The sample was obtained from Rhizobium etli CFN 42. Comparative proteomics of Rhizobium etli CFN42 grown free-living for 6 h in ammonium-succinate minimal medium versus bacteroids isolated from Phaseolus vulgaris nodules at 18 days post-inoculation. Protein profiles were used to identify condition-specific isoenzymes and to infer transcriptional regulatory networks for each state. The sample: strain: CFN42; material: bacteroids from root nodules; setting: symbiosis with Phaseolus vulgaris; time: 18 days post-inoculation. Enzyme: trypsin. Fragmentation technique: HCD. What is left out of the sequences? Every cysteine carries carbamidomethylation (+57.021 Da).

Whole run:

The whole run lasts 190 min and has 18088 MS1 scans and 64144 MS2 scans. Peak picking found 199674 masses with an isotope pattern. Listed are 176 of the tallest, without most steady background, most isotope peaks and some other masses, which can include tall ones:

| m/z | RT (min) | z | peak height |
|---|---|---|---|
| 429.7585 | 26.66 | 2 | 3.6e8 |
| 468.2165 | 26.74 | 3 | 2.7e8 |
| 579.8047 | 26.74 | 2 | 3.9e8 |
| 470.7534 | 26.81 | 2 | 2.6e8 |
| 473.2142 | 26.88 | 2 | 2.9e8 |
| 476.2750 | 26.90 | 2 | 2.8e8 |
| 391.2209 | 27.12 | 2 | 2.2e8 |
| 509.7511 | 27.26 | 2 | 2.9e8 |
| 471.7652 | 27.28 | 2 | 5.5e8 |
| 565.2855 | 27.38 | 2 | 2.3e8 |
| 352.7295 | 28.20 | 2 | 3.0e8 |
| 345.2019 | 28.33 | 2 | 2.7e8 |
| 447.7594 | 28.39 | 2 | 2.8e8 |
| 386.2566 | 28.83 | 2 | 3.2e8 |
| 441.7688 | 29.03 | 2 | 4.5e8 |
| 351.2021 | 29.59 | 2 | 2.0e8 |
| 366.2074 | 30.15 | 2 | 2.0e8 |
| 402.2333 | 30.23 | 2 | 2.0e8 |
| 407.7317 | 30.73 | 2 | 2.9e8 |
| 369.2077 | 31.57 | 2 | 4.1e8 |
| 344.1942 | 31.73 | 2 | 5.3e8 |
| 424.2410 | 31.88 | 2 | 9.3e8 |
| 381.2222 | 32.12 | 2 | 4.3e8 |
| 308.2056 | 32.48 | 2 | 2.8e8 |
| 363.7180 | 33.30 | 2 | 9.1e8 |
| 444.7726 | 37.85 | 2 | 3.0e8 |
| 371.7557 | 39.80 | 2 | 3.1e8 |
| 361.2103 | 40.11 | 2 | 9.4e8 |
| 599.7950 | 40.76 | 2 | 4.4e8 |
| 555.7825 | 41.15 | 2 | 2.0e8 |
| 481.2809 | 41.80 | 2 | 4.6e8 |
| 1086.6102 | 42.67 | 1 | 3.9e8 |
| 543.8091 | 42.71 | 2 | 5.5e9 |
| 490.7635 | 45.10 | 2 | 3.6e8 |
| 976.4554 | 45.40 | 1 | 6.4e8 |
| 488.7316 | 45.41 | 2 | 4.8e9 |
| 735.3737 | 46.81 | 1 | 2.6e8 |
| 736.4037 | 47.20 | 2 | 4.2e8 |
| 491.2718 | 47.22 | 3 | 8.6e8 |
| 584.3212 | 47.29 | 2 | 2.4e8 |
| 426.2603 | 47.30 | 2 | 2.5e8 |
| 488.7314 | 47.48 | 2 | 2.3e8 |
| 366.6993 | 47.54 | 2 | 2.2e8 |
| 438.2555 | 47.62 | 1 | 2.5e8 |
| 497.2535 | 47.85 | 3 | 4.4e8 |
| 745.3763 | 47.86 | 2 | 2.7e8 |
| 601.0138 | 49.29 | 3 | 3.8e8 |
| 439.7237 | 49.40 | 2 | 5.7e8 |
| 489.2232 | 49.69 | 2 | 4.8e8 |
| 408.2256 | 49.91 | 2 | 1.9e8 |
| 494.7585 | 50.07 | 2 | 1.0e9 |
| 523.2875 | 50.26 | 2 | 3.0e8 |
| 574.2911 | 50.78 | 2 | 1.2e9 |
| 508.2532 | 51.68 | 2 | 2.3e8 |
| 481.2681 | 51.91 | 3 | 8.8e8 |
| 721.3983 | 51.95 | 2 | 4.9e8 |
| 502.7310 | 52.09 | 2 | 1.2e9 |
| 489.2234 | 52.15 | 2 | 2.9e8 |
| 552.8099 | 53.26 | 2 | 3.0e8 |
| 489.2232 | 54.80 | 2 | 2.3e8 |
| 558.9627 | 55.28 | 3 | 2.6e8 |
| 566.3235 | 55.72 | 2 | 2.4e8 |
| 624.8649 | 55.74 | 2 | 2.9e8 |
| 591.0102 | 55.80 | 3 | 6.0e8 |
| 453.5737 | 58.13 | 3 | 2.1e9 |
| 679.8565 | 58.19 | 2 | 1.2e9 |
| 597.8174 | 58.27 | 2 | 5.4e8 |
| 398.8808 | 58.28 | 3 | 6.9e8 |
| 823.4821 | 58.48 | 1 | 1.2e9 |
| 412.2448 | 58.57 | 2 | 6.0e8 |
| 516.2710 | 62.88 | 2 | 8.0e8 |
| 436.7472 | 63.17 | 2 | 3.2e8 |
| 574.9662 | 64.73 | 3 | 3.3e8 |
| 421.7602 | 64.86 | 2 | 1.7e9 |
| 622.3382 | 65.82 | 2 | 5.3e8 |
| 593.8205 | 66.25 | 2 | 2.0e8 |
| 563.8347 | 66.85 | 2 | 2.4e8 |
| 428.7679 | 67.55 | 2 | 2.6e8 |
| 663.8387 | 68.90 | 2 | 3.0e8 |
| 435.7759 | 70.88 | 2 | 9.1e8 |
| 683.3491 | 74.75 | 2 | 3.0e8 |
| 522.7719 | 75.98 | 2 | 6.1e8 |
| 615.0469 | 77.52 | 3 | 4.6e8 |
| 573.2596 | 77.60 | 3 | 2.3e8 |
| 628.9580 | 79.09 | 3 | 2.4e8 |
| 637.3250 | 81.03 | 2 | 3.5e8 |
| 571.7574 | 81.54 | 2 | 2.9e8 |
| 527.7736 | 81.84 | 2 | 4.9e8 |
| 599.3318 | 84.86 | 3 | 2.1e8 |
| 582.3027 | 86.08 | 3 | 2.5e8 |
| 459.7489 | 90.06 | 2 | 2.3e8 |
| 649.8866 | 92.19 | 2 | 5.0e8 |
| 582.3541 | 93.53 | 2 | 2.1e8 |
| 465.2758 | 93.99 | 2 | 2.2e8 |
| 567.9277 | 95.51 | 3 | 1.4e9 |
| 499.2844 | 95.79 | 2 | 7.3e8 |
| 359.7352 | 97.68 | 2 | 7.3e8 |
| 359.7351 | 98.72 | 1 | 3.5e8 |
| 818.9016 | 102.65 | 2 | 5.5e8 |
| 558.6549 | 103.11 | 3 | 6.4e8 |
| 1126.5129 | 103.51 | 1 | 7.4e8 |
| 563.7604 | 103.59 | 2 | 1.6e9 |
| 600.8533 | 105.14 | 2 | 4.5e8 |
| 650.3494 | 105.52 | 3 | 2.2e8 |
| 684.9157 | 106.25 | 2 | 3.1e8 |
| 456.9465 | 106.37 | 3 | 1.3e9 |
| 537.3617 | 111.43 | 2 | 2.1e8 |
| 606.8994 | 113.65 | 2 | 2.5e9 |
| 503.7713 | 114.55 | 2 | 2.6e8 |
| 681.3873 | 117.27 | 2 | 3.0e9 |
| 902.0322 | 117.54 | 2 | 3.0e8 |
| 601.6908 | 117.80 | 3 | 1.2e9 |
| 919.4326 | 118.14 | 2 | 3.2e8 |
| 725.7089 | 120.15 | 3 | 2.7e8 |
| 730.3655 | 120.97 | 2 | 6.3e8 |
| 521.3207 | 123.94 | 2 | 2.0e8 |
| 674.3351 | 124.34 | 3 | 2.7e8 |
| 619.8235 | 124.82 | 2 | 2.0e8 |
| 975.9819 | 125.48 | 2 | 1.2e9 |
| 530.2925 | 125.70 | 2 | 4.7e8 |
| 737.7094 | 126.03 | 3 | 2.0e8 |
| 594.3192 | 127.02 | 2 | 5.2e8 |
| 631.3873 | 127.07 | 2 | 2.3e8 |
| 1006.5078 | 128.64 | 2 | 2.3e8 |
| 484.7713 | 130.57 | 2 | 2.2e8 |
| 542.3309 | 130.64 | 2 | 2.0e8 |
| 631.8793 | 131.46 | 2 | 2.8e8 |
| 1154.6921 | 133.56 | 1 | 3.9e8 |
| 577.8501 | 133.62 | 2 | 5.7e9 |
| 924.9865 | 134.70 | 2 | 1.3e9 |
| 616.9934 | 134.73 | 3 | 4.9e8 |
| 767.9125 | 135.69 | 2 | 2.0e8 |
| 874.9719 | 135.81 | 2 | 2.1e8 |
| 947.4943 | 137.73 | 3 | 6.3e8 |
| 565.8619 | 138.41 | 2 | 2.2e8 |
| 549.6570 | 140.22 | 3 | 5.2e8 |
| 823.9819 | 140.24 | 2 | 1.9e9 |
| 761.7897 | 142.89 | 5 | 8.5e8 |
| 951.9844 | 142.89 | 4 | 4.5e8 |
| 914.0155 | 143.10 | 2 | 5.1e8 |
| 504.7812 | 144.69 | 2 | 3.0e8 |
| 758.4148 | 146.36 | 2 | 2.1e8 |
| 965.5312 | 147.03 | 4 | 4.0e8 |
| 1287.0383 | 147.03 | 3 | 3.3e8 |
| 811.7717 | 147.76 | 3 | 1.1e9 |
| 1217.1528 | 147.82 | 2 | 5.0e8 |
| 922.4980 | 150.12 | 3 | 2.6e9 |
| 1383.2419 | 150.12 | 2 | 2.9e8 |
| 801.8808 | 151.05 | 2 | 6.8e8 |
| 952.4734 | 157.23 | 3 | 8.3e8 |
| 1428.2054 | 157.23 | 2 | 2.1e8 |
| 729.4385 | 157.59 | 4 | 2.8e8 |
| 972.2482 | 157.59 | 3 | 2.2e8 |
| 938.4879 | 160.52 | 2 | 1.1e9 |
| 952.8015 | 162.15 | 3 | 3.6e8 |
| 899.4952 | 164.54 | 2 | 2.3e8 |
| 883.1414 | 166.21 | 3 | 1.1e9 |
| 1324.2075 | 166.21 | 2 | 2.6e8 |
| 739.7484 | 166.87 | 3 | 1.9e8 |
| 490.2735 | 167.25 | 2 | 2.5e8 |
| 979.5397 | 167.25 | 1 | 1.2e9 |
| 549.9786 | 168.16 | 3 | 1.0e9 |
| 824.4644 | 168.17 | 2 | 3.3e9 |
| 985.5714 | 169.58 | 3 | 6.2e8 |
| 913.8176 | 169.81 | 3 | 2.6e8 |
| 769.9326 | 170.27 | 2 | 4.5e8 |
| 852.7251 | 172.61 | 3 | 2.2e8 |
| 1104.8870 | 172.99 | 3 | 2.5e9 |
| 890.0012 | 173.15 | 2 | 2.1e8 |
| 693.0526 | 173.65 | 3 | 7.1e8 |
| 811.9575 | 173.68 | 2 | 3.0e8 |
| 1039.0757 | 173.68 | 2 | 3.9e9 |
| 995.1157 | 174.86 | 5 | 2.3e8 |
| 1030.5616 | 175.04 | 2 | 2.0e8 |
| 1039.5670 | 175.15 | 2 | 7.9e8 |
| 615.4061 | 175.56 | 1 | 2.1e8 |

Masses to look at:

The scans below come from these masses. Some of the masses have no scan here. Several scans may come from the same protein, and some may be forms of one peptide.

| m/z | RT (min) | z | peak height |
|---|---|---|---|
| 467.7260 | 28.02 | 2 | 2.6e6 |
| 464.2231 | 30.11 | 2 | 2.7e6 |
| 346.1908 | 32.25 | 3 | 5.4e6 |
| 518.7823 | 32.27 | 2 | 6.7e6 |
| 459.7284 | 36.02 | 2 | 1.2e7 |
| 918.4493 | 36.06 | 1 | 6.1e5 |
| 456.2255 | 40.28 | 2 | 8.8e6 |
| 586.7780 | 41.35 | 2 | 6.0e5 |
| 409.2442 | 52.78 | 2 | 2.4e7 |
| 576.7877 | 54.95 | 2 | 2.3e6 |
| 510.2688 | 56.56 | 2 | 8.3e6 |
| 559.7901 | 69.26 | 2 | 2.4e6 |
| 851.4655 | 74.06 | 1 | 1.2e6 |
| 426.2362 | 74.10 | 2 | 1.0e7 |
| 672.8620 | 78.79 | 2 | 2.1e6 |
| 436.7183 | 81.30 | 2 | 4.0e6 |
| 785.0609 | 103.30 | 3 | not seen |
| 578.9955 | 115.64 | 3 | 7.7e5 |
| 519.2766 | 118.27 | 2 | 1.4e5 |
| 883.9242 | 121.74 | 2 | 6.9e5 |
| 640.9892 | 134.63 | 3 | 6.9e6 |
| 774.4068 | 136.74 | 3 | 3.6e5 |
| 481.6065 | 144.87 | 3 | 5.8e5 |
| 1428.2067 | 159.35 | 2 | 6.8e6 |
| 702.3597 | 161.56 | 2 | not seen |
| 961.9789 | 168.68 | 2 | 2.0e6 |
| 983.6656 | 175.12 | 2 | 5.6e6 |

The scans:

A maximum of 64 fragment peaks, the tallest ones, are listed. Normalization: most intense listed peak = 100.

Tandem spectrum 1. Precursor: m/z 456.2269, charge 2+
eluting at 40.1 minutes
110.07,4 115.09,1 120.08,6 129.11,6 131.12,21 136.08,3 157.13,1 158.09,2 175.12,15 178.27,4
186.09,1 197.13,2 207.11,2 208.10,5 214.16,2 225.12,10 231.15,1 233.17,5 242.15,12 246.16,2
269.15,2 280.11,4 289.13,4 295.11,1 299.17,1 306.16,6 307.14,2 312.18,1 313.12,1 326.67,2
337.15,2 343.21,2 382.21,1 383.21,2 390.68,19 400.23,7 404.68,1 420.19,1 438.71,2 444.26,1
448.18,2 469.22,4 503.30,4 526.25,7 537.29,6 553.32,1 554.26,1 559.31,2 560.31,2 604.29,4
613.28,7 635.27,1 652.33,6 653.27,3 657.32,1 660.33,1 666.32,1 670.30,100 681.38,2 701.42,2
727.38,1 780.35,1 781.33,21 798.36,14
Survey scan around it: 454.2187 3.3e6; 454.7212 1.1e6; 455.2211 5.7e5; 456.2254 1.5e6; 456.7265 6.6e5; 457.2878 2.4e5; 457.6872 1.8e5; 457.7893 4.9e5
Top hit: LQGSGYMR
Match probability: 99%
Not ruled out: none
Source protein: Hypothetical conserved protein (RHE_PF00017, Q2JZS5)
Matched peaks:
136.08,immonium Y
158.09,y1-NH3
175.12,y1
186.09,int QG
214.16,a2
225.12,b2-NH3
242.15,b2
289.13,y2-NH3
299.17,b3
306.16,y2
307.14,y5²⁺
390.68,y7-H2O²⁺
469.22,y3
526.25,y4
613.28,y5
653.27,y6-NH3
670.30,y6
780.35,y7-H2O
781.33,y7-NH3
798.36,y7

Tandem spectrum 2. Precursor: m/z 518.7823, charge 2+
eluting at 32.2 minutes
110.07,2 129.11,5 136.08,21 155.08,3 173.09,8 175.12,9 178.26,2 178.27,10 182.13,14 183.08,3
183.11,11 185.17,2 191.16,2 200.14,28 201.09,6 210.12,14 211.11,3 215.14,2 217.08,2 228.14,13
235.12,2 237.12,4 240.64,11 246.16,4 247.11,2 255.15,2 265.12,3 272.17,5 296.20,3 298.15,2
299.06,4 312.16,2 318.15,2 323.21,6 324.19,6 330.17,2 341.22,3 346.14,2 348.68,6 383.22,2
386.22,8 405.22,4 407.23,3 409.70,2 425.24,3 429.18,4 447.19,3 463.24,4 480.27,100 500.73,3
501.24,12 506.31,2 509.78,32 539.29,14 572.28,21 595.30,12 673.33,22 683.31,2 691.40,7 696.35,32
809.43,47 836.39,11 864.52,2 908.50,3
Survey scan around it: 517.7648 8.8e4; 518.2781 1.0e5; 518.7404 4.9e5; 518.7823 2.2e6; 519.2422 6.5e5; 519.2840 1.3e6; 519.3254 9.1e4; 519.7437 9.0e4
Top hit: QVITDPHAR
Match probability: 99%
Not ruled out: none
Source protein: Hypothetical conserved protein (RHE_PF00017, Q2JZS5)
Matched peaks:
110.07,immonium H
175.12,y1
200.14,a2
210.12,b2-H2O
211.11,b2-NH3
215.14,int IT
217.08,int TD
228.14,b2
235.12,int PH
240.64,y4²⁺
246.16,y2
298.15,y5²⁺
312.16,int ITD-H2O
323.21,b3-H2O
324.19,b3-NH3
330.17,int ITD
341.22,b3
348.68,y6²⁺
383.22,y3
405.22,y7²⁺
425.24,b4-NH3
463.24,y4-NH3
480.27,y4
509.78,p-H2O²⁺
539.29,b5-H2O
595.30,y5
696.35,y6
809.43,y7
908.50,y8
Probable co-eluting peptide: EAYTADNPR (2+), giving b2 201.09, y2 272.17, y3 386.22, y4 501.24, y5 572.28, y6 673.33, y7 836.39

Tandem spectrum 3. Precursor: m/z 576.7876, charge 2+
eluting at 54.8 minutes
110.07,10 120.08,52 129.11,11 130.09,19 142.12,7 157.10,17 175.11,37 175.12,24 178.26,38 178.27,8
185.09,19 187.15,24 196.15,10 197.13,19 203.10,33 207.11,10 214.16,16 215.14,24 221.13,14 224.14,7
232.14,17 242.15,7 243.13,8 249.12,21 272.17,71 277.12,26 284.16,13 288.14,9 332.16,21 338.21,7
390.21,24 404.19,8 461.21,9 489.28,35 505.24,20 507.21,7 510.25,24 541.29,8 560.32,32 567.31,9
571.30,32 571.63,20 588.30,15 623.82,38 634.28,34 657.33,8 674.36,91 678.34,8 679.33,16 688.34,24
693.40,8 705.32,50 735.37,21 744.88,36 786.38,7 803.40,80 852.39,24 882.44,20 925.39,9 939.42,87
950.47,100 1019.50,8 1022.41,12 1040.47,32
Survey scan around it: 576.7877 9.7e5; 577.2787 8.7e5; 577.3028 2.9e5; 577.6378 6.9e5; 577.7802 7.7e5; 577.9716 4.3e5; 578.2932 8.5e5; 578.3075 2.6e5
Top hit: TTFENAVNTR
Match probability: 99%
Not ruled out: none
Source protein: Hypothetical conserved protein (RHE_CH00103, Q2KE08)
Matched peaks:
120.08,immonium F
175.11,a2
175.12,y1
185.09,b2-H2O
203.10,b2
332.16,b3-H2O
390.21,y3
461.21,b4-H2O
489.28,y4
560.32,y5
657.33,y6-NH3
674.36,y6
786.38,y7-NH3
803.40,y7
950.47,y8

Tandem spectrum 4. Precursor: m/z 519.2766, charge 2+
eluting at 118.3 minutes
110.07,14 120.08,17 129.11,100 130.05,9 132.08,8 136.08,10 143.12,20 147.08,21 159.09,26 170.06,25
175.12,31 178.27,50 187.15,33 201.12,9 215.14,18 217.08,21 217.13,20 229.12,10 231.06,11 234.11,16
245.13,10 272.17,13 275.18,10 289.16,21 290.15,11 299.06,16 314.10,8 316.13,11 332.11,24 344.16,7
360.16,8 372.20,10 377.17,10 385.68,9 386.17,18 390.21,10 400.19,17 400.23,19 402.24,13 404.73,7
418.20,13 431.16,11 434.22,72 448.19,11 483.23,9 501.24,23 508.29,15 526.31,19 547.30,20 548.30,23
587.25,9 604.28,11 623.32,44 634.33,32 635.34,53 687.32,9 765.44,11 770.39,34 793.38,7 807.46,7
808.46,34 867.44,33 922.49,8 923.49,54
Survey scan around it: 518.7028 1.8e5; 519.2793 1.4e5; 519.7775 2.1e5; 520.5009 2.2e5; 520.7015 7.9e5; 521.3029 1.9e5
Top hit: GLPFDAVYR
Match probability: 99%
Not ruled out: none
Source protein: Calcineurin-like phosphoesterase domain-containing protein (NXC12_CH03257, A0AAN1BHM5)
Matched peaks:
120.08,immonium F
136.08,immonium Y
143.12,a2
175.12,y1
360.16,int PFD
434.22,y7²⁺
508.29,y4
623.32,y5
770.39,y6
867.44,y7

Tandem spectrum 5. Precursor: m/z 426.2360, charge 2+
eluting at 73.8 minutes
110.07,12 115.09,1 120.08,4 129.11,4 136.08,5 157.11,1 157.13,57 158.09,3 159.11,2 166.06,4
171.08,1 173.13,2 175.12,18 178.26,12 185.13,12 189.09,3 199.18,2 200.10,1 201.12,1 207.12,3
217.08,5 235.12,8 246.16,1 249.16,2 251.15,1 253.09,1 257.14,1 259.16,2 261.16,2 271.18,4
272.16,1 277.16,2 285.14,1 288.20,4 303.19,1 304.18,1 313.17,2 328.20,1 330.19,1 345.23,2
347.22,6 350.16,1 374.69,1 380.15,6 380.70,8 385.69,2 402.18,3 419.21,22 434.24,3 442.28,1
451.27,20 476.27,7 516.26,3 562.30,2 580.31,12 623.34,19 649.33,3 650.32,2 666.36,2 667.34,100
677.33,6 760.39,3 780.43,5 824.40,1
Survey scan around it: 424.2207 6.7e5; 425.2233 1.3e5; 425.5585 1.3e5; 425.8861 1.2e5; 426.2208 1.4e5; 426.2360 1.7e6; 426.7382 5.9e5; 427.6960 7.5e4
Top hit: ALSEYLR
Match probability: 99%
Not ruled out: none
Source protein: Hypothetical conserved protein (RHE_CH03513, Q2K4G7)
Matched peaks:
136.08,immonium Y
157.11,y1-H2O
157.13,a2
158.09,y1-NH3
173.13,int LS-CO
175.12,y1
185.13,b2
189.09,int SE-CO
201.12,int LS
217.08,int SE
249.16,int YL-CO
271.18,y2-NH3
272.16,b3
277.16,int YL
288.20,y2
380.15,int SEY
434.24,y3-NH3
451.27,y3
562.30,y4-H2O
580.31,y4
649.33,y5-H2O
650.32,y5-NH3
667.34,y5
780.43,y6
Probable co-eluting peptide: RFDPHFMAVR (3+), giving b2 304.18, y3 345.23, b3 419.21, y4 476.27, b4 516.26, y5 623.34, y6 760.39

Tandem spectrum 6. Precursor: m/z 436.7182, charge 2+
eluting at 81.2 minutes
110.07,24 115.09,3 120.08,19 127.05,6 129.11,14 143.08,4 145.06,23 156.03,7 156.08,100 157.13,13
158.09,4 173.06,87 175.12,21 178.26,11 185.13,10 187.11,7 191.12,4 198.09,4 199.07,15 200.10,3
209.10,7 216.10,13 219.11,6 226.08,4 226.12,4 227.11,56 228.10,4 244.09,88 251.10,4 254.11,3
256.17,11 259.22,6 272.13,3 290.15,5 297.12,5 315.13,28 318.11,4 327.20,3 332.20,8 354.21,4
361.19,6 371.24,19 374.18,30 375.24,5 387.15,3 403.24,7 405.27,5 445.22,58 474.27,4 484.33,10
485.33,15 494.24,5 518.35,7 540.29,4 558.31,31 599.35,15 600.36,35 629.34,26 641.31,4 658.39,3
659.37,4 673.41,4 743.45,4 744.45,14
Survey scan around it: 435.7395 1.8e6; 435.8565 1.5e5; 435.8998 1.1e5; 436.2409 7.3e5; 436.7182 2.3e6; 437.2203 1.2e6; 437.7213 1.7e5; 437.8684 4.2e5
Top hit: DGAAIAFAH
Match probability: 99%
Not ruled out: none
Source protein: Ketol-acid reductoisomerase (NADP(+)) (ilvC, Q2K6M2)
Matched peaks:
110.07,immonium H
115.09,int AA-CO
120.08,immonium F
143.08,int AA
145.06,a2
156.08,y1
157.13,int AI-CO
173.06,b2
185.13,int AI
191.12,int AF-CO
200.10,int GAA
209.10,y2-H2O
216.10,a3
219.11,int AF
226.08,b3-H2O
227.11,y2
244.09,b3
256.17,int AAI
290.15,int AFA
297.12,b4-H2O
315.13,b4
327.20,int AAIA
332.20,int IAF
374.18,y3
403.24,int AIAF
445.22,y4
558.31,y5
629.34,y6

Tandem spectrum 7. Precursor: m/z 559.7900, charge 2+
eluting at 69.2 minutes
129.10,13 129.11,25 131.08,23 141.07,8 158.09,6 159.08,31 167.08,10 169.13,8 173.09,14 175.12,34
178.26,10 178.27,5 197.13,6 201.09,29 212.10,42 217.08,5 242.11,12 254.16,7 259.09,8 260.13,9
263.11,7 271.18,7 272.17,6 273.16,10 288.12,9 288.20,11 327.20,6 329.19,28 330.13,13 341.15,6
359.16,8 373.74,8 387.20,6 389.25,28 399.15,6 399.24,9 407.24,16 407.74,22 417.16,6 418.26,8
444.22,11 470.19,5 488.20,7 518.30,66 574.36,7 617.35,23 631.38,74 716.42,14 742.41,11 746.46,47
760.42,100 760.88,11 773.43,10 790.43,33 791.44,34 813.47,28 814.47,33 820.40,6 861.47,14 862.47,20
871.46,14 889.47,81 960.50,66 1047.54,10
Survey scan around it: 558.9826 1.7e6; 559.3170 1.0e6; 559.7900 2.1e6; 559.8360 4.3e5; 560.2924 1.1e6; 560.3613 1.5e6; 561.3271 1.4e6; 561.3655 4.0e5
Top hit: ASAEEIETLR
Match probability: 99%
Not ruled out: none
Source protein: Probable transcriptional regulator protein, GntR family (RHE_CH02089, Q2K8G3)
Matched peaks:
131.08,a2
141.07,b2-H2O
158.09,y1-NH3
159.08,b2
173.09,int AE-CO
175.12,y1
201.09,int AE
212.10,b3-H2O
259.09,int EE
271.18,y2-NH3
288.12,int SAE
288.20,y2
330.13,int AEE
341.15,b4-H2O
359.16,b4
389.25,y3
417.16,int SAEE
470.19,b5-H2O
488.20,b5
518.30,y4
631.38,y5
742.41,y6-H2O
760.42,y6
871.46,y7-H2O
889.47,y7
960.50,y8
1047.54,y9

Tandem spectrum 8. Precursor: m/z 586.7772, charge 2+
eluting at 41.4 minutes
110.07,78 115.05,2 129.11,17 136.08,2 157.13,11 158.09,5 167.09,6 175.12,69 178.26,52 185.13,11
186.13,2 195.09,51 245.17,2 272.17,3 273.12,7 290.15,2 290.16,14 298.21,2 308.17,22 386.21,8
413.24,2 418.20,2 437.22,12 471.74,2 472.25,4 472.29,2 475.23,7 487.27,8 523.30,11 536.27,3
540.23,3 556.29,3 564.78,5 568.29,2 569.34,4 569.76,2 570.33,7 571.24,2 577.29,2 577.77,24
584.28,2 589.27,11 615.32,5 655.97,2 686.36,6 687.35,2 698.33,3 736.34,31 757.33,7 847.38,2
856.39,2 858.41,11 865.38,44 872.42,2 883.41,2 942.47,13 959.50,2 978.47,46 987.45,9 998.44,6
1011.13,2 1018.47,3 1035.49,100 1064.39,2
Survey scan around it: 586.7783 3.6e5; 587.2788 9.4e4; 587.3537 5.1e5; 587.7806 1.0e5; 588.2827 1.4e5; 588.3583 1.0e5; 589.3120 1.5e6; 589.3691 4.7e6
Top hit: HGIEFNGGADR
Match probability: 99%
Not ruled out: none
Source protein: Hypothetical conserved protein (RHE_CH00103, Q2KE08)
Matched peaks:
110.07,immonium H
158.09,y1-NH3
167.09,a2
175.12,y1
195.09,b2
273.12,y2-NH3
290.15,y2
290.16,b3-H2O
308.17,b3
418.20,y4
437.22,b4
475.23,y5
556.29,a5
577.77,p-H2O²⁺
584.28,b5
589.27,y6
698.33,b6
736.34,y7
847.38,y8-H2O
865.38,y8
883.41,b9
978.47,y9
998.44,b10
1018.47,y10-NH3
1035.49,y10

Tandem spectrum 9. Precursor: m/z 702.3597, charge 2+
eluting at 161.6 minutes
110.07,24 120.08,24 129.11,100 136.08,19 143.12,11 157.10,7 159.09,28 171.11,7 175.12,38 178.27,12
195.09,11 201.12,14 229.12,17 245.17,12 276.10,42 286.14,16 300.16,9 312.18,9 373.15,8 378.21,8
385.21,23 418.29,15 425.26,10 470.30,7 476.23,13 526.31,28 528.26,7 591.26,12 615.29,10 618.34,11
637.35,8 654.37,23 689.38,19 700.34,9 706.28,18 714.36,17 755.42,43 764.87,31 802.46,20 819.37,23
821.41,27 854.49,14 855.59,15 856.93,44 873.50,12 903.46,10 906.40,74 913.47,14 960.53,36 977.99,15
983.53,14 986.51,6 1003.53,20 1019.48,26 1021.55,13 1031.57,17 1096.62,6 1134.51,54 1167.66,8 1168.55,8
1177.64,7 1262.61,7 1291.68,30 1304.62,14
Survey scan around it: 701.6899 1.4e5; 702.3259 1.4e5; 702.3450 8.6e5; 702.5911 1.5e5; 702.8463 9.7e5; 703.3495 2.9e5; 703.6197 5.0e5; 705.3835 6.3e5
Top hit: ADWASALATGWVR
Match probability: 99%
Not ruled out: none
Source protein: Calcineurin-like phosphoesterase domain-containing protein (NXC12_CH03257, A0AAN1BHM5)
Matched peaks:
159.09,immonium W
175.12,y1
373.15,b3
618.34,y5
689.38,y6
802.46,y7
873.50,y8
960.53,y9
1031.57,y10
Probable co-eluting peptide: HGLGYSVFSSVQHEIALEVTQTIHR (4+), giving b2 195.09, y2 312.18, y3 425.26, y4 526.31, b5 528.26, b6 615.29, y5 654.37, b7 714.36, y6 755.42, y7 854.49, y8 983.53, y9 1096.62, y10 1167.66, b12 1262.61

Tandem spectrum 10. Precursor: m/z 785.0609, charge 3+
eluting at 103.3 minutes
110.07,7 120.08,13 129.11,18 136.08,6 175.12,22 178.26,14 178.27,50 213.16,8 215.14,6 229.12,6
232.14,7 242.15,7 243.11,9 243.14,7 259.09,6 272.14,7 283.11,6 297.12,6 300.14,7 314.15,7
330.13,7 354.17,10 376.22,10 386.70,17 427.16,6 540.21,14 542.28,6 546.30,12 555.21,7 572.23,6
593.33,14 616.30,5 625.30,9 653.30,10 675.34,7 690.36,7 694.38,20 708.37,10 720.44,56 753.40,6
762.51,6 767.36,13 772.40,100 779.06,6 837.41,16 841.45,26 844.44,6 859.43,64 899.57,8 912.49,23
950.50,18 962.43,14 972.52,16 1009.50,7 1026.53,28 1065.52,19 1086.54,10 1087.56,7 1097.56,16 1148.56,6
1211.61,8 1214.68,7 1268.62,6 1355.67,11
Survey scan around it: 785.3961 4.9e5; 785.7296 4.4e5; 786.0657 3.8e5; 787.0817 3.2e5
Top hit: GLAEHTVEIDTTNLSPEQTAAR
Match probability: 99%
Not ruled out: none
Source protein: Hypothetical conserved protein (RHE_CH00882, Q2KBU3)
Matched peaks:
110.07,immonium H
175.12,y1
242.15,b3
386.70,y7²⁺
546.30,y5
625.30,b12-H2O²⁺
675.34,y6
690.36,b7-H2O
708.37,b7
772.40,y7
779.06,p-H2O³⁺
837.41,b8
859.43,y8
950.50,b9
972.52,y9
1065.52,b10

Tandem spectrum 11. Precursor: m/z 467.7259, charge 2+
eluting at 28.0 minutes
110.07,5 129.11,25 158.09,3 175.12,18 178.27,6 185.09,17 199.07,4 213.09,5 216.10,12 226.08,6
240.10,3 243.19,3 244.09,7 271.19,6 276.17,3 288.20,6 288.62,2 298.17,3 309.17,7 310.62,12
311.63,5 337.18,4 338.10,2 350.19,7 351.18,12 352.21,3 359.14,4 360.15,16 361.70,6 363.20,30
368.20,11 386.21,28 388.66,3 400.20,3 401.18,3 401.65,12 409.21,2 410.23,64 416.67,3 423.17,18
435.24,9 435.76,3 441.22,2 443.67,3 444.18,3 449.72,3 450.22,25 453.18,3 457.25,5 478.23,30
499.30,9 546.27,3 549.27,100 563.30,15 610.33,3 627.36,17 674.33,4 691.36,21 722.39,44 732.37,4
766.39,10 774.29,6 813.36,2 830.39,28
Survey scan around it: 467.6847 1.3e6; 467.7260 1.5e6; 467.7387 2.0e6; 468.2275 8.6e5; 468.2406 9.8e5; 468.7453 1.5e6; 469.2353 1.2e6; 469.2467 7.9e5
Top hit: NEQQM[Oxidation]LR
Match probability: 90%
Not ruled out: none
Source protein: Hypothetical conserved protein (RHE_CH03513, Q2K4G7)
Matched peaks:
158.09,y1-NH3
175.12,y1
216.10,a2
226.08,b2-H2O
244.09,b2
288.20,y2
435.24,y3
499.30,y4-CH4SO
546.27,y4-NH3
563.30,y4
627.36,y5-CH4SO
674.33,y5-NH3
691.36,y5

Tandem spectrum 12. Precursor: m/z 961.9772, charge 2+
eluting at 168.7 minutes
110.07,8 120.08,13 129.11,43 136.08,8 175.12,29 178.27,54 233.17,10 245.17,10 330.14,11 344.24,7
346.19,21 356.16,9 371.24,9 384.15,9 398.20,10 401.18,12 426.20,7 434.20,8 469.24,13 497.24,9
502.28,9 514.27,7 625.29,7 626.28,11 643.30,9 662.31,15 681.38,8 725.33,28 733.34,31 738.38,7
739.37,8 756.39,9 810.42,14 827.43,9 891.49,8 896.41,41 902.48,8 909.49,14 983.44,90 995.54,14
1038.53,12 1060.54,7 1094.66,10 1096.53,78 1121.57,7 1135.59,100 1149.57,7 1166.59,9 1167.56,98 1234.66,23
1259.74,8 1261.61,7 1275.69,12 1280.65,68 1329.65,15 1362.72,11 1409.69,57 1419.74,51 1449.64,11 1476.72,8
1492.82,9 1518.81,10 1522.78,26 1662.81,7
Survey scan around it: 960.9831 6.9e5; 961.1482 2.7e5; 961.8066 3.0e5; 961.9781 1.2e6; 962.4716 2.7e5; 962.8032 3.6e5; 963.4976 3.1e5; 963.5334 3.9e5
Top hit: ASGNALELALSYACGVGGGR
Match probability: 99%
Not ruled out: none
Source protein: Ketol-acid reductoisomerase (NADP(+)) (ilvC, Q2K6M2)
Matched peaks:
136.08,immonium Y
175.12,y1
330.14,b4
346.19,y4
384.15,b5-NH3
401.18,b5
497.24,b6-NH3
502.28,y6
514.27,b6
625.29,b7-H2O
626.28,b7-NH3
643.30,b7
662.31,y7
733.34,y8
738.38,b8-H2O
739.37,b8-NH3
756.39,b8
827.43,b9
896.41,y9
983.44,y10
1096.53,y11
1167.56,y12
1280.65,y13
1409.69,y14
1522.78,y15

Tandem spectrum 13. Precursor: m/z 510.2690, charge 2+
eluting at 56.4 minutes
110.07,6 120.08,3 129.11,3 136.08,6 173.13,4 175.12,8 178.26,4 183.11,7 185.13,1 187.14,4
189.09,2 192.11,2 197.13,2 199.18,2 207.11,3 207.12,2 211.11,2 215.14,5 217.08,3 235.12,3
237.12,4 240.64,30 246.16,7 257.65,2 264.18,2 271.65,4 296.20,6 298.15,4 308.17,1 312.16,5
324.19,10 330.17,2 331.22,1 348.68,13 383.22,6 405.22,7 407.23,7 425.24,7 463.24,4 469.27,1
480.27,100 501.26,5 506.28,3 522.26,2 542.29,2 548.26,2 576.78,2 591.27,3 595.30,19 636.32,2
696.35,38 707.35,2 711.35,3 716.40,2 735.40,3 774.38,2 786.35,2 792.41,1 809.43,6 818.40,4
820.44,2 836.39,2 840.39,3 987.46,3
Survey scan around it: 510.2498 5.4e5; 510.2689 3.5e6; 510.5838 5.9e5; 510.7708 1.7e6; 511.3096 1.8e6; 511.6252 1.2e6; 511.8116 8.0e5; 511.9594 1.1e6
Compared with scan 2, the neutral mass is about 17.03 Da lighter. The peaks in common include scan 2's y4, y4²⁺, y5, y5²⁺, y6, y6²⁺, y7 and y7²⁺. Shifted by that mass: scan 2's b2 to 211.11, b3 to 324.19.
Top hit: [Gln->pyro-Glu]-QVITDPHAR
Match probability: 99%
Not ruled out: none
Source protein: Hypothetical conserved protein (RHE_PF00017, Q2JZS5)
Matched peaks:
110.07,immonium H
175.12,y1
183.11,a2
187.14,int IT-CO
189.09,int TD-CO
197.13,int IT-H2O
207.12,int PH-CO
211.11,b2
215.14,int IT
217.08,int TD
235.12,int PH
240.64,y4²⁺
246.16,y2
296.20,a3
298.15,y5²⁺
312.16,int ITD-H2O
324.19,b3
330.17,int ITD
348.68,y6²⁺
383.22,y3
405.22,y7²⁺
407.23,b4-H2O
425.24,b4
463.24,y4-NH3
480.27,y4
501.26,p-H2O²⁺
522.26,b5-H2O
595.30,y5
696.35,y6
774.38,b7
809.43,y7
Probable co-eluting peptide: HGIPHFENSYATR (3+), giving b3 308.17, b5 542.29, y6 711.35, b7 818.40, y7 840.39, y8 987.46

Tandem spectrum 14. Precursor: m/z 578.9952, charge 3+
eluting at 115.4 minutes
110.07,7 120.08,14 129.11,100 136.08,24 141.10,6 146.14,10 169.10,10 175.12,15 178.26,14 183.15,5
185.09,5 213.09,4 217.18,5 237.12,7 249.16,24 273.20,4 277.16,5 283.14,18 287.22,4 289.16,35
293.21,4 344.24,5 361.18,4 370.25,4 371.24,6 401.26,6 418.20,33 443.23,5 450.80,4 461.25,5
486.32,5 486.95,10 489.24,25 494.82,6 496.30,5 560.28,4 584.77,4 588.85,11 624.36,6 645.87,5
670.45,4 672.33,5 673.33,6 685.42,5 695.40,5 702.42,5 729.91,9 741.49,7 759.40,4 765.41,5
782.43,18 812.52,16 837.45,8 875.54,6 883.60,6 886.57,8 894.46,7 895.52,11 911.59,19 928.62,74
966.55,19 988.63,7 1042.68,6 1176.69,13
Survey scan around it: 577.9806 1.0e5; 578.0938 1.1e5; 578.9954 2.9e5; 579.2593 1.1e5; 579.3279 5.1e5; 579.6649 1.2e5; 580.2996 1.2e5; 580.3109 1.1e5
Top hit: LYPANPIALSAQAHLR
Match probability: 99%
Not ruled out: none
Source protein: Acetyltransferase protein (RHE_CH02228, Q2K828)
Matched peaks:
110.07,immonium H
136.08,immonium Y
175.12,y1
249.16,a2
277.16,b2
283.14,int PAN
486.95,y14³⁺
496.30,y4
588.85,y11²⁺
624.36,y5
645.87,y12²⁺
695.40,y6
729.91,y14²⁺
765.41,y7-NH3
782.43,y7
895.52,y8
966.55,y9
1176.69,y11

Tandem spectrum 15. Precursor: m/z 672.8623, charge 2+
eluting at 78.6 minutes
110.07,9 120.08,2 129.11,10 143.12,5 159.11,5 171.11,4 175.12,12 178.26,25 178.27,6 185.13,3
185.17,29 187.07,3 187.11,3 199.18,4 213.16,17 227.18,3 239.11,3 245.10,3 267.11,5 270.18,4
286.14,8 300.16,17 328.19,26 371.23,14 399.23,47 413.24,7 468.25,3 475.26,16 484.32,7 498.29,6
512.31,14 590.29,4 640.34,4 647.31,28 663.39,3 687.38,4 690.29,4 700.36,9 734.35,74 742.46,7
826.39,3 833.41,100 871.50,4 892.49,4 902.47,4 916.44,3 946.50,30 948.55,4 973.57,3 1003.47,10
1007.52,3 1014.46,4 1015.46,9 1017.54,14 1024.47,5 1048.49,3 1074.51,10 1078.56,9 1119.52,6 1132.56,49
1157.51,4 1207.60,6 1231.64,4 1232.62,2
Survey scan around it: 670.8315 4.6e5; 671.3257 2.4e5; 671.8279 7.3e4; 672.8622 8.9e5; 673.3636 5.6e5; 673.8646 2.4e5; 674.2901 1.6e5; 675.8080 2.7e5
Top hit: IVDAIVSGDSAAAR
Match probability: 99%
Not ruled out: none
Source protein: Probable transcriptional regulator protein, GntR family (RHE_CH02089, Q2K8G3)
Matched peaks:
159.11,int VS-CO
175.12,y1
185.13,int AI
185.17,a2
187.07,int DA
187.11,int VS
213.16,b2
286.14,int VDA
300.16,int DAI
328.19,b3
371.23,a4
399.23,b4
475.26,y5
484.32,a5
512.31,b5
590.29,y6
647.31,y7
734.35,y8
833.41,y9
946.50,y10
1017.54,y11
1132.56,y12
1231.64,y13

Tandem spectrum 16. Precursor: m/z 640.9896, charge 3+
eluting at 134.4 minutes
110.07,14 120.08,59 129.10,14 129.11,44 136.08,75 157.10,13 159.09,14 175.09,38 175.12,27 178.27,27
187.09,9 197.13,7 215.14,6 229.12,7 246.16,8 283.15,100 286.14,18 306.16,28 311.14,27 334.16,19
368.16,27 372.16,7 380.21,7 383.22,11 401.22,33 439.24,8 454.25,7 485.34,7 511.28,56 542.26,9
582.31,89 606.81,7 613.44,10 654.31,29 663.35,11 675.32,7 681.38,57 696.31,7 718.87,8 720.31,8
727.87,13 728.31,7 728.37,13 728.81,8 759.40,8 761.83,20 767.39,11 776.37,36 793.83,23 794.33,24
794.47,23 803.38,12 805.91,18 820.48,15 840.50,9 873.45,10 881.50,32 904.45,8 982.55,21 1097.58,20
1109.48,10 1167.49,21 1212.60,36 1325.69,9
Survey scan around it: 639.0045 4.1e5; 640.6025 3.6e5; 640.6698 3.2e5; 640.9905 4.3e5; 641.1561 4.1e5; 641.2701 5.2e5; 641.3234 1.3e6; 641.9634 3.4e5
Top hit: YFGVELDDTSLVAGAHAR
Match probability: 99%
Not ruled out: none
Source protein: Hypothetical conserved protein (RHE_PF00017, Q2JZS5)
Matched peaks:
110.07,immonium H
120.08,immonium F
129.10,int GV-CO
136.08,immonium Y
157.10,int GV
175.12,y1
229.12,int VE
246.16,y2
283.15,a2
286.14,int GVE
311.14,b2
368.16,b3
383.22,y3
454.25,y4
511.28,y5
582.31,y6
606.81,y12²⁺
663.35,y13²⁺
681.38,y7
718.87,y14-H2O²⁺
727.87,y14²⁺
728.37,y14²⁺ iso1
794.47,y8
805.91,y16²⁺
881.50,y9
982.55,y10
1097.58,y11
1109.48,b10-H2O
1212.60,y12
1325.69,y13

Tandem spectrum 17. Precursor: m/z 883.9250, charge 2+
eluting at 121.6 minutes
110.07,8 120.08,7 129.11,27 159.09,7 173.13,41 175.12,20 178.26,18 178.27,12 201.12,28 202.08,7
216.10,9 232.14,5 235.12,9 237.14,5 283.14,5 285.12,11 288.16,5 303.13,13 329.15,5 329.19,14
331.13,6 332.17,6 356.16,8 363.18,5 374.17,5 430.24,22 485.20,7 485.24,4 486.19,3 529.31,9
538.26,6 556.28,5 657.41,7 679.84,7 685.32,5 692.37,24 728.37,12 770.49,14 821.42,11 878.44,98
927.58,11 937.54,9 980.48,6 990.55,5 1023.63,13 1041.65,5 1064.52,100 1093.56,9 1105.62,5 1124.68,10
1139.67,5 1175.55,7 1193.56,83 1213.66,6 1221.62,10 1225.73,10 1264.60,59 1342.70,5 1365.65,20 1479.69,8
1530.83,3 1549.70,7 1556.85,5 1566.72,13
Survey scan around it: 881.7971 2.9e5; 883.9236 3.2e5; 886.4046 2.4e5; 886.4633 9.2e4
Top hit: SISNTAEWGEYVTGPR
Match probability: 99%
Not ruled out: none
Source protein: Ketol-acid reductoisomerase (NADP(+)) (ilvC, Q2K6M2)
Matched peaks:
159.09,immonium W
173.13,a2
175.12,y1
201.12,b2
202.08,int SN
216.10,int NT
285.12,int SNT-H2O
288.16,b3
303.13,int SNT
329.19,y3
374.17,int SNTA
430.24,y4
485.24,b5-H2O
529.31,y5
556.28,b6-H2O
685.32,b7-H2O
692.37,y6
821.42,y7
878.44,y8
1064.52,y9
1175.55,y10-H2O
1193.56,y10
1264.60,y11
1365.65,y12
1479.69,y13
1549.70,y14-NH3
1566.72,y14

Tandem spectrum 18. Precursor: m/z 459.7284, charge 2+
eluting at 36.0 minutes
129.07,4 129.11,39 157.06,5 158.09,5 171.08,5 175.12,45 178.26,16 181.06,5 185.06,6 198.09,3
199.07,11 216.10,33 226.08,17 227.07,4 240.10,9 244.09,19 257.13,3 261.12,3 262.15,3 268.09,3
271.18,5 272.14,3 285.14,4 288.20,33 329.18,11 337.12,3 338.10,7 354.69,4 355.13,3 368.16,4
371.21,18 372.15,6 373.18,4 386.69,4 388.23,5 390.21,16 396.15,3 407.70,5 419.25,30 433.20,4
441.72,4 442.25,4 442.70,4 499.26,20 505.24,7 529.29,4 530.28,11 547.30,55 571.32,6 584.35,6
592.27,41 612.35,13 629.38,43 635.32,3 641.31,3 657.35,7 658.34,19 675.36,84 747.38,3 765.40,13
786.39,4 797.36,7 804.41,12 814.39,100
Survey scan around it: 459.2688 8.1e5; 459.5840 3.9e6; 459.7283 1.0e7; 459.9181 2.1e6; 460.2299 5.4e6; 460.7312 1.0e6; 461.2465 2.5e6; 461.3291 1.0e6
Compared with scan 11, this peptide measures about 16.00 Da lighter. The peaks in common include that scan's b2, y1 and y2. Shifted by that mass: scan 11's y3 to 419.25, y4 to 547.30, y5 to 675.36.
Top hit: NEQQMLR
Match probability: 99%
Not ruled out: none
Source protein: Hypothetical conserved protein (RHE_CH03513, Q2K4G7)
Matched peaks:
158.09,y1-NH3
175.12,y1
216.10,a2
226.08,b2-H2O
227.07,b2-NH3
244.09,b2
257.13,int QQ
271.18,y2-NH3
288.20,y2
355.13,b3-NH3
372.15,b3
419.25,y3
529.29,y4-H2O
530.28,y4-NH3
547.30,y4
658.34,y5-NH3
675.36,y5
786.39,y6-H2O
804.41,y6

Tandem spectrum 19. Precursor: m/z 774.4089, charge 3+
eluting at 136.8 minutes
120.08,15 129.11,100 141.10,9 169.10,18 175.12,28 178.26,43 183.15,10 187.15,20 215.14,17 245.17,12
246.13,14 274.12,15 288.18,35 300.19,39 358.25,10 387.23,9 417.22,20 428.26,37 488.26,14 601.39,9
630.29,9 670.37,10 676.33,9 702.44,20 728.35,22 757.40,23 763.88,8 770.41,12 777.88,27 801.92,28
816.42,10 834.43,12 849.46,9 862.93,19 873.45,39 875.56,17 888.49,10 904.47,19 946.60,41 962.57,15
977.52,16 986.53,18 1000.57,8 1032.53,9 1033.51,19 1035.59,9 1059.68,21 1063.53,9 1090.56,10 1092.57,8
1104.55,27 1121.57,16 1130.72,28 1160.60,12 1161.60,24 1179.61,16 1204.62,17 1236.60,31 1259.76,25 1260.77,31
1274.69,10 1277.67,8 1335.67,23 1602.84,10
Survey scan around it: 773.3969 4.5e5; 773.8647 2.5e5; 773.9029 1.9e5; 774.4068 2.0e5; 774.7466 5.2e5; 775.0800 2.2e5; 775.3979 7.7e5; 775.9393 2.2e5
Top hit: DHVHEAFAAHGSPVVLGPISPAI
Match probability: 90%
Not ruled out: none
Source protein: Probable transcriptional regulator protein, GntR family (RHE_CH02089, Q2K8G3)
Matched peaks:
120.08,immonium F
300.19,y3
630.29,b12²⁺
728.35,b14²⁺
777.88,b15²⁺
834.43,b16²⁺
862.93,b17²⁺

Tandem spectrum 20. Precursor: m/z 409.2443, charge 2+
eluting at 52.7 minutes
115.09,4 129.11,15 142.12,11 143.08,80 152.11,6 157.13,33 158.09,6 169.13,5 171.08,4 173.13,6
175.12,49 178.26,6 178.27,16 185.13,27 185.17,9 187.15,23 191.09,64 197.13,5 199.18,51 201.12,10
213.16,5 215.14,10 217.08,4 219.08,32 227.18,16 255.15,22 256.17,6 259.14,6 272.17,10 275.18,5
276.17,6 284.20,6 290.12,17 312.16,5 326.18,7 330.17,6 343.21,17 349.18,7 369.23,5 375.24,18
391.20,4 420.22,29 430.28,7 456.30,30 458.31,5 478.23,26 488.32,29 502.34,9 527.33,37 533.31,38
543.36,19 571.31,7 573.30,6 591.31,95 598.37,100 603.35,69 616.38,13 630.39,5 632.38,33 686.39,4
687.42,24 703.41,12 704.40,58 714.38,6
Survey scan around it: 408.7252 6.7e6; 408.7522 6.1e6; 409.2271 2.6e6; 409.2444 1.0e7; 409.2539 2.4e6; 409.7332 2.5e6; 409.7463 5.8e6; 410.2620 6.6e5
Top hit: LTDIVTR
Match probability: 99%
Not ruled out: none
Source protein: Hypothetical conserved protein (RHE_PF00017, Q2JZS5)
Matched peaks:
158.09,y1-NH3
175.12,y1
187.15,a2
197.13,b2-H2O
215.14,b2
259.14,y2-NH3
276.17,y2
312.16,b3-H2O
330.17,b3
375.24,y3
488.32,y4
603.35,y5
686.39,y6-H2O
704.40,y6
Probable co-eluting peptide: SMAALAPR (2+), giving b2 219.08, y2 272.17, b3 290.12, y3 343.21, y4 456.30, y5 527.33, y6 598.37

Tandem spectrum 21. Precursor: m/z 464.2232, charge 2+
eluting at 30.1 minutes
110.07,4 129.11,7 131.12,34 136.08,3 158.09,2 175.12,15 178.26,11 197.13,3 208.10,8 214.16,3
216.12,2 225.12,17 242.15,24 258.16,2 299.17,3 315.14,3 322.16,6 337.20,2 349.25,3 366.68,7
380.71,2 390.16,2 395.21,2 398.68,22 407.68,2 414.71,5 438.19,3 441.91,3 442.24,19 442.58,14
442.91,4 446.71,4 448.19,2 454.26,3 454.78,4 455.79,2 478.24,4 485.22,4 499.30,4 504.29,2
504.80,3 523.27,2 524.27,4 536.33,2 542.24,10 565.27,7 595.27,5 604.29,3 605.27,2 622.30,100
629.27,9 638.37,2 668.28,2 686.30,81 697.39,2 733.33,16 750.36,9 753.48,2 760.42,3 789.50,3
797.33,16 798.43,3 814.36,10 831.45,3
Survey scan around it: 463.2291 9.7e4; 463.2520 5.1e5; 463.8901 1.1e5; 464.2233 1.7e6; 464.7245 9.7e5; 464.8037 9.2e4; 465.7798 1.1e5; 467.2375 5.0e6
Against scan 1, the neutral mass is about 15.99 Da heavier. Recurring here: scan 1's b2, b3 and y1. Shifted by that mass, divided by the ion's charge: that scan's y2 to 322.16, y3 to 485.22, y4 to 542.24, y5 to 629.27, y5²⁺ to 315.14.
Top hit: LQGSGYM[Oxidation]R
Match probability: 99%
Not ruled out: none
Source protein: Hypothetical conserved protein (RHE_PF00017, Q2JZS5)
Matched peaks:
136.08,immonium Y
158.09,y1-NH3
175.12,y1
214.16,a2
225.12,b2-NH3
242.15,b2
258.16,y2-CH4SO
299.17,b3
315.14,y5²⁺
322.16,y2
398.68,y7-H2O²⁺
407.68,y7²⁺
478.24,y4-CH4SO
485.22,y3
542.24,y4
565.27,y5-CH4SO
622.30,y6-CH4SO
629.27,y5
668.28,y6-H2O
686.30,y6
750.36,y7-CH4SO
797.33,y7-NH3
814.36,y7

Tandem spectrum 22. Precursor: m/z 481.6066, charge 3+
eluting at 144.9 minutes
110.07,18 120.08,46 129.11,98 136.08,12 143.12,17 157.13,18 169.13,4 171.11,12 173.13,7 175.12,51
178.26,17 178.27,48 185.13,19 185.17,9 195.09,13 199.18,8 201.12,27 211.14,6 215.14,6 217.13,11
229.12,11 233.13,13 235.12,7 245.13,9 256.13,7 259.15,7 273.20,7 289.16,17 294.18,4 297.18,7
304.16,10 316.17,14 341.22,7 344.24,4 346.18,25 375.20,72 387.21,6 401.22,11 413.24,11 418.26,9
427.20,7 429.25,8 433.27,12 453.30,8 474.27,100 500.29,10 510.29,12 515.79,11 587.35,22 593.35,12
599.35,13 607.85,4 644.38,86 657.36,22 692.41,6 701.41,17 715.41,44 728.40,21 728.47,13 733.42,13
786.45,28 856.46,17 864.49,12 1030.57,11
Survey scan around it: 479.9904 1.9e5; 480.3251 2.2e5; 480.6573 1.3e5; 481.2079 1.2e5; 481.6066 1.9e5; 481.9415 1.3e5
Top hit: LAVEPFAAGLVAER
Match probability: 99%
Not ruled out: none
Source protein: Probable transcriptional regulator protein, GntR family (RHE_CH02089, Q2K8G3)
Matched peaks:
120.08,immonium F
143.12,int AV-CO
157.13,a2
171.11,int AV
175.12,y1
185.13,b2
201.12,int VE-CO
217.13,int PF-CO
229.12,int VE
245.13,int PF
294.18,y5²⁺
304.16,y2
316.17,int PFA
341.22,int AGLV
375.20,y3
387.21,int PFAA
413.24,b4
474.27,y4
510.29,b5
515.79,y10²⁺
587.35,y5
644.38,y6
657.36,b6
715.41,y7
728.40,b7
786.45,y8
856.46,b9
1030.57,y10

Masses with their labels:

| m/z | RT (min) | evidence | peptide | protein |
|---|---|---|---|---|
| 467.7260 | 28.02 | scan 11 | NEQQM[Oxidation]LR | Hypothetical conserved protein (Q2K4G7) |
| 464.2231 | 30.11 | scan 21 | LQGSGYM[Oxidation]R | Hypothetical conserved protein (Q2JZS5) |
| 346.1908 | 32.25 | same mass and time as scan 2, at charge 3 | QVITDPHAR | Hypothetical conserved protein (Q2JZS5) |
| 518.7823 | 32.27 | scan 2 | QVITDPHAR | Hypothetical conserved protein (Q2JZS5) |
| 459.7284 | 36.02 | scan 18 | NEQQMLR | Hypothetical conserved protein (Q2K4G7) |
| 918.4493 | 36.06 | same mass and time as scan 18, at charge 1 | NEQQMLR | Hypothetical conserved protein (Q2K4G7) |
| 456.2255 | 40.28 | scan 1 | LQGSGYMR | Hypothetical conserved protein (Q2JZS5) |
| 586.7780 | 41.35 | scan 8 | HGIEFNGGADR | Hypothetical conserved protein (Q2KE08) |
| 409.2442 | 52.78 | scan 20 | LTDIVTR | Hypothetical conserved protein (Q2JZS5) |
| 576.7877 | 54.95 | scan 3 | TTFENAVNTR | Hypothetical conserved protein (Q2KE08) |
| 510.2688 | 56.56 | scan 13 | [Gln->pyro-Glu]-QVITDPHAR | Hypothetical conserved protein (Q2JZS5) |
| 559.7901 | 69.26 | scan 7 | ASAEEIETLR | Probable transcriptional regulator protein, GntR family (Q2K8G3) |
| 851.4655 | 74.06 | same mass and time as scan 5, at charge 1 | ALSEYLR | Hypothetical conserved protein (Q2K4G7) |
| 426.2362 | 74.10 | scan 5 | ALSEYLR | Hypothetical conserved protein (Q2K4G7) |
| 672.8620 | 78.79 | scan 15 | IVDAIVSGDSAAAR | Probable transcriptional regulator protein, GntR family (Q2K8G3) |
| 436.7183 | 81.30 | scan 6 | DGAAIAFAH | ilvC |
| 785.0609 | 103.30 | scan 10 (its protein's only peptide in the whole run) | GLAEHTVEIDTTNLSPEQTAAR | Hypothetical conserved protein (Q2KBU3) (rests on one peptide) |
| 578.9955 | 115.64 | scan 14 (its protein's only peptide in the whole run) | LYPANPIALSAQAHLR | Acetyltransferase protein (Q2K828) (rests on one peptide) |
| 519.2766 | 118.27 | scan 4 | GLPFDAVYR | Calcineurin-like phosphoesterase domain-containing protein (A0AAN1BHM5) |
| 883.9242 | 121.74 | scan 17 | SISNTAEWGEYVTGPR | ilvC |
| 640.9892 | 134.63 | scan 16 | YFGVELDDTSLVAGAHAR | Hypothetical conserved protein (Q2JZS5) |
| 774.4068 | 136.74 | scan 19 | DHVHEAFAAHGSPVVLGPISPAI | Probable transcriptional regulator protein, GntR family (Q2K8G3) |
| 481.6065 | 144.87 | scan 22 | LAVEPFAAGLVAER | Probable transcriptional regulator protein, GntR family (Q2K8G3) |
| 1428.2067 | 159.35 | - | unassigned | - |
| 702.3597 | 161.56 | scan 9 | ADWASALATGWVR | Calcineurin-like phosphoesterase domain-containing protein (A0AAN1BHM5) |
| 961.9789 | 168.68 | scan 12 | ASGNALELALSYACGVGGGR | ilvC |
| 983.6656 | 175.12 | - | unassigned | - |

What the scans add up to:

- Scans 1, 2, 13, 16, 20 and 21: 4 peptides of Hypothetical conserved protein (RHE_PF00017, Q2JZS5). These scans cover residues 102-109, 192-198 and 208-234 of its 254 residues.
- Scans 3 and 8: 2 peptides of Hypothetical conserved protein (RHE_CH00103, Q2KE08). These scans cover residues 97-107 and 165-174 of its 262 residues.
- Scans 4 and 9: 2 peptides of Calcineurin-like phosphoesterase domain-containing protein (NXC12_CH03257, A0AAN1BHM5). These scans cover residues 96-104 and 234-246 of its 246 residues.
- Scans 5, 11 and 18: 2 peptides of Hypothetical conserved protein (RHE_CH03513, Q2K4G7). These scans cover residues 272-278 and 311-317 of its 367 residues.
- Scans 6, 12 and 17: 3 peptides of Ketol-acid reductoisomerase (NADP(+)) (ilvC, Q2K6M2). These scans cover residues 100-108, 157-176 and 250-265 of its 339 residues.
- Scans 7, 15, 19 and 22: 4 peptides of Probable transcriptional regulator protein, GntR family (RHE_CH02089, Q2K8G3). These scans cover residues 95-118, 190-203 and 215-237 of its 237 residues.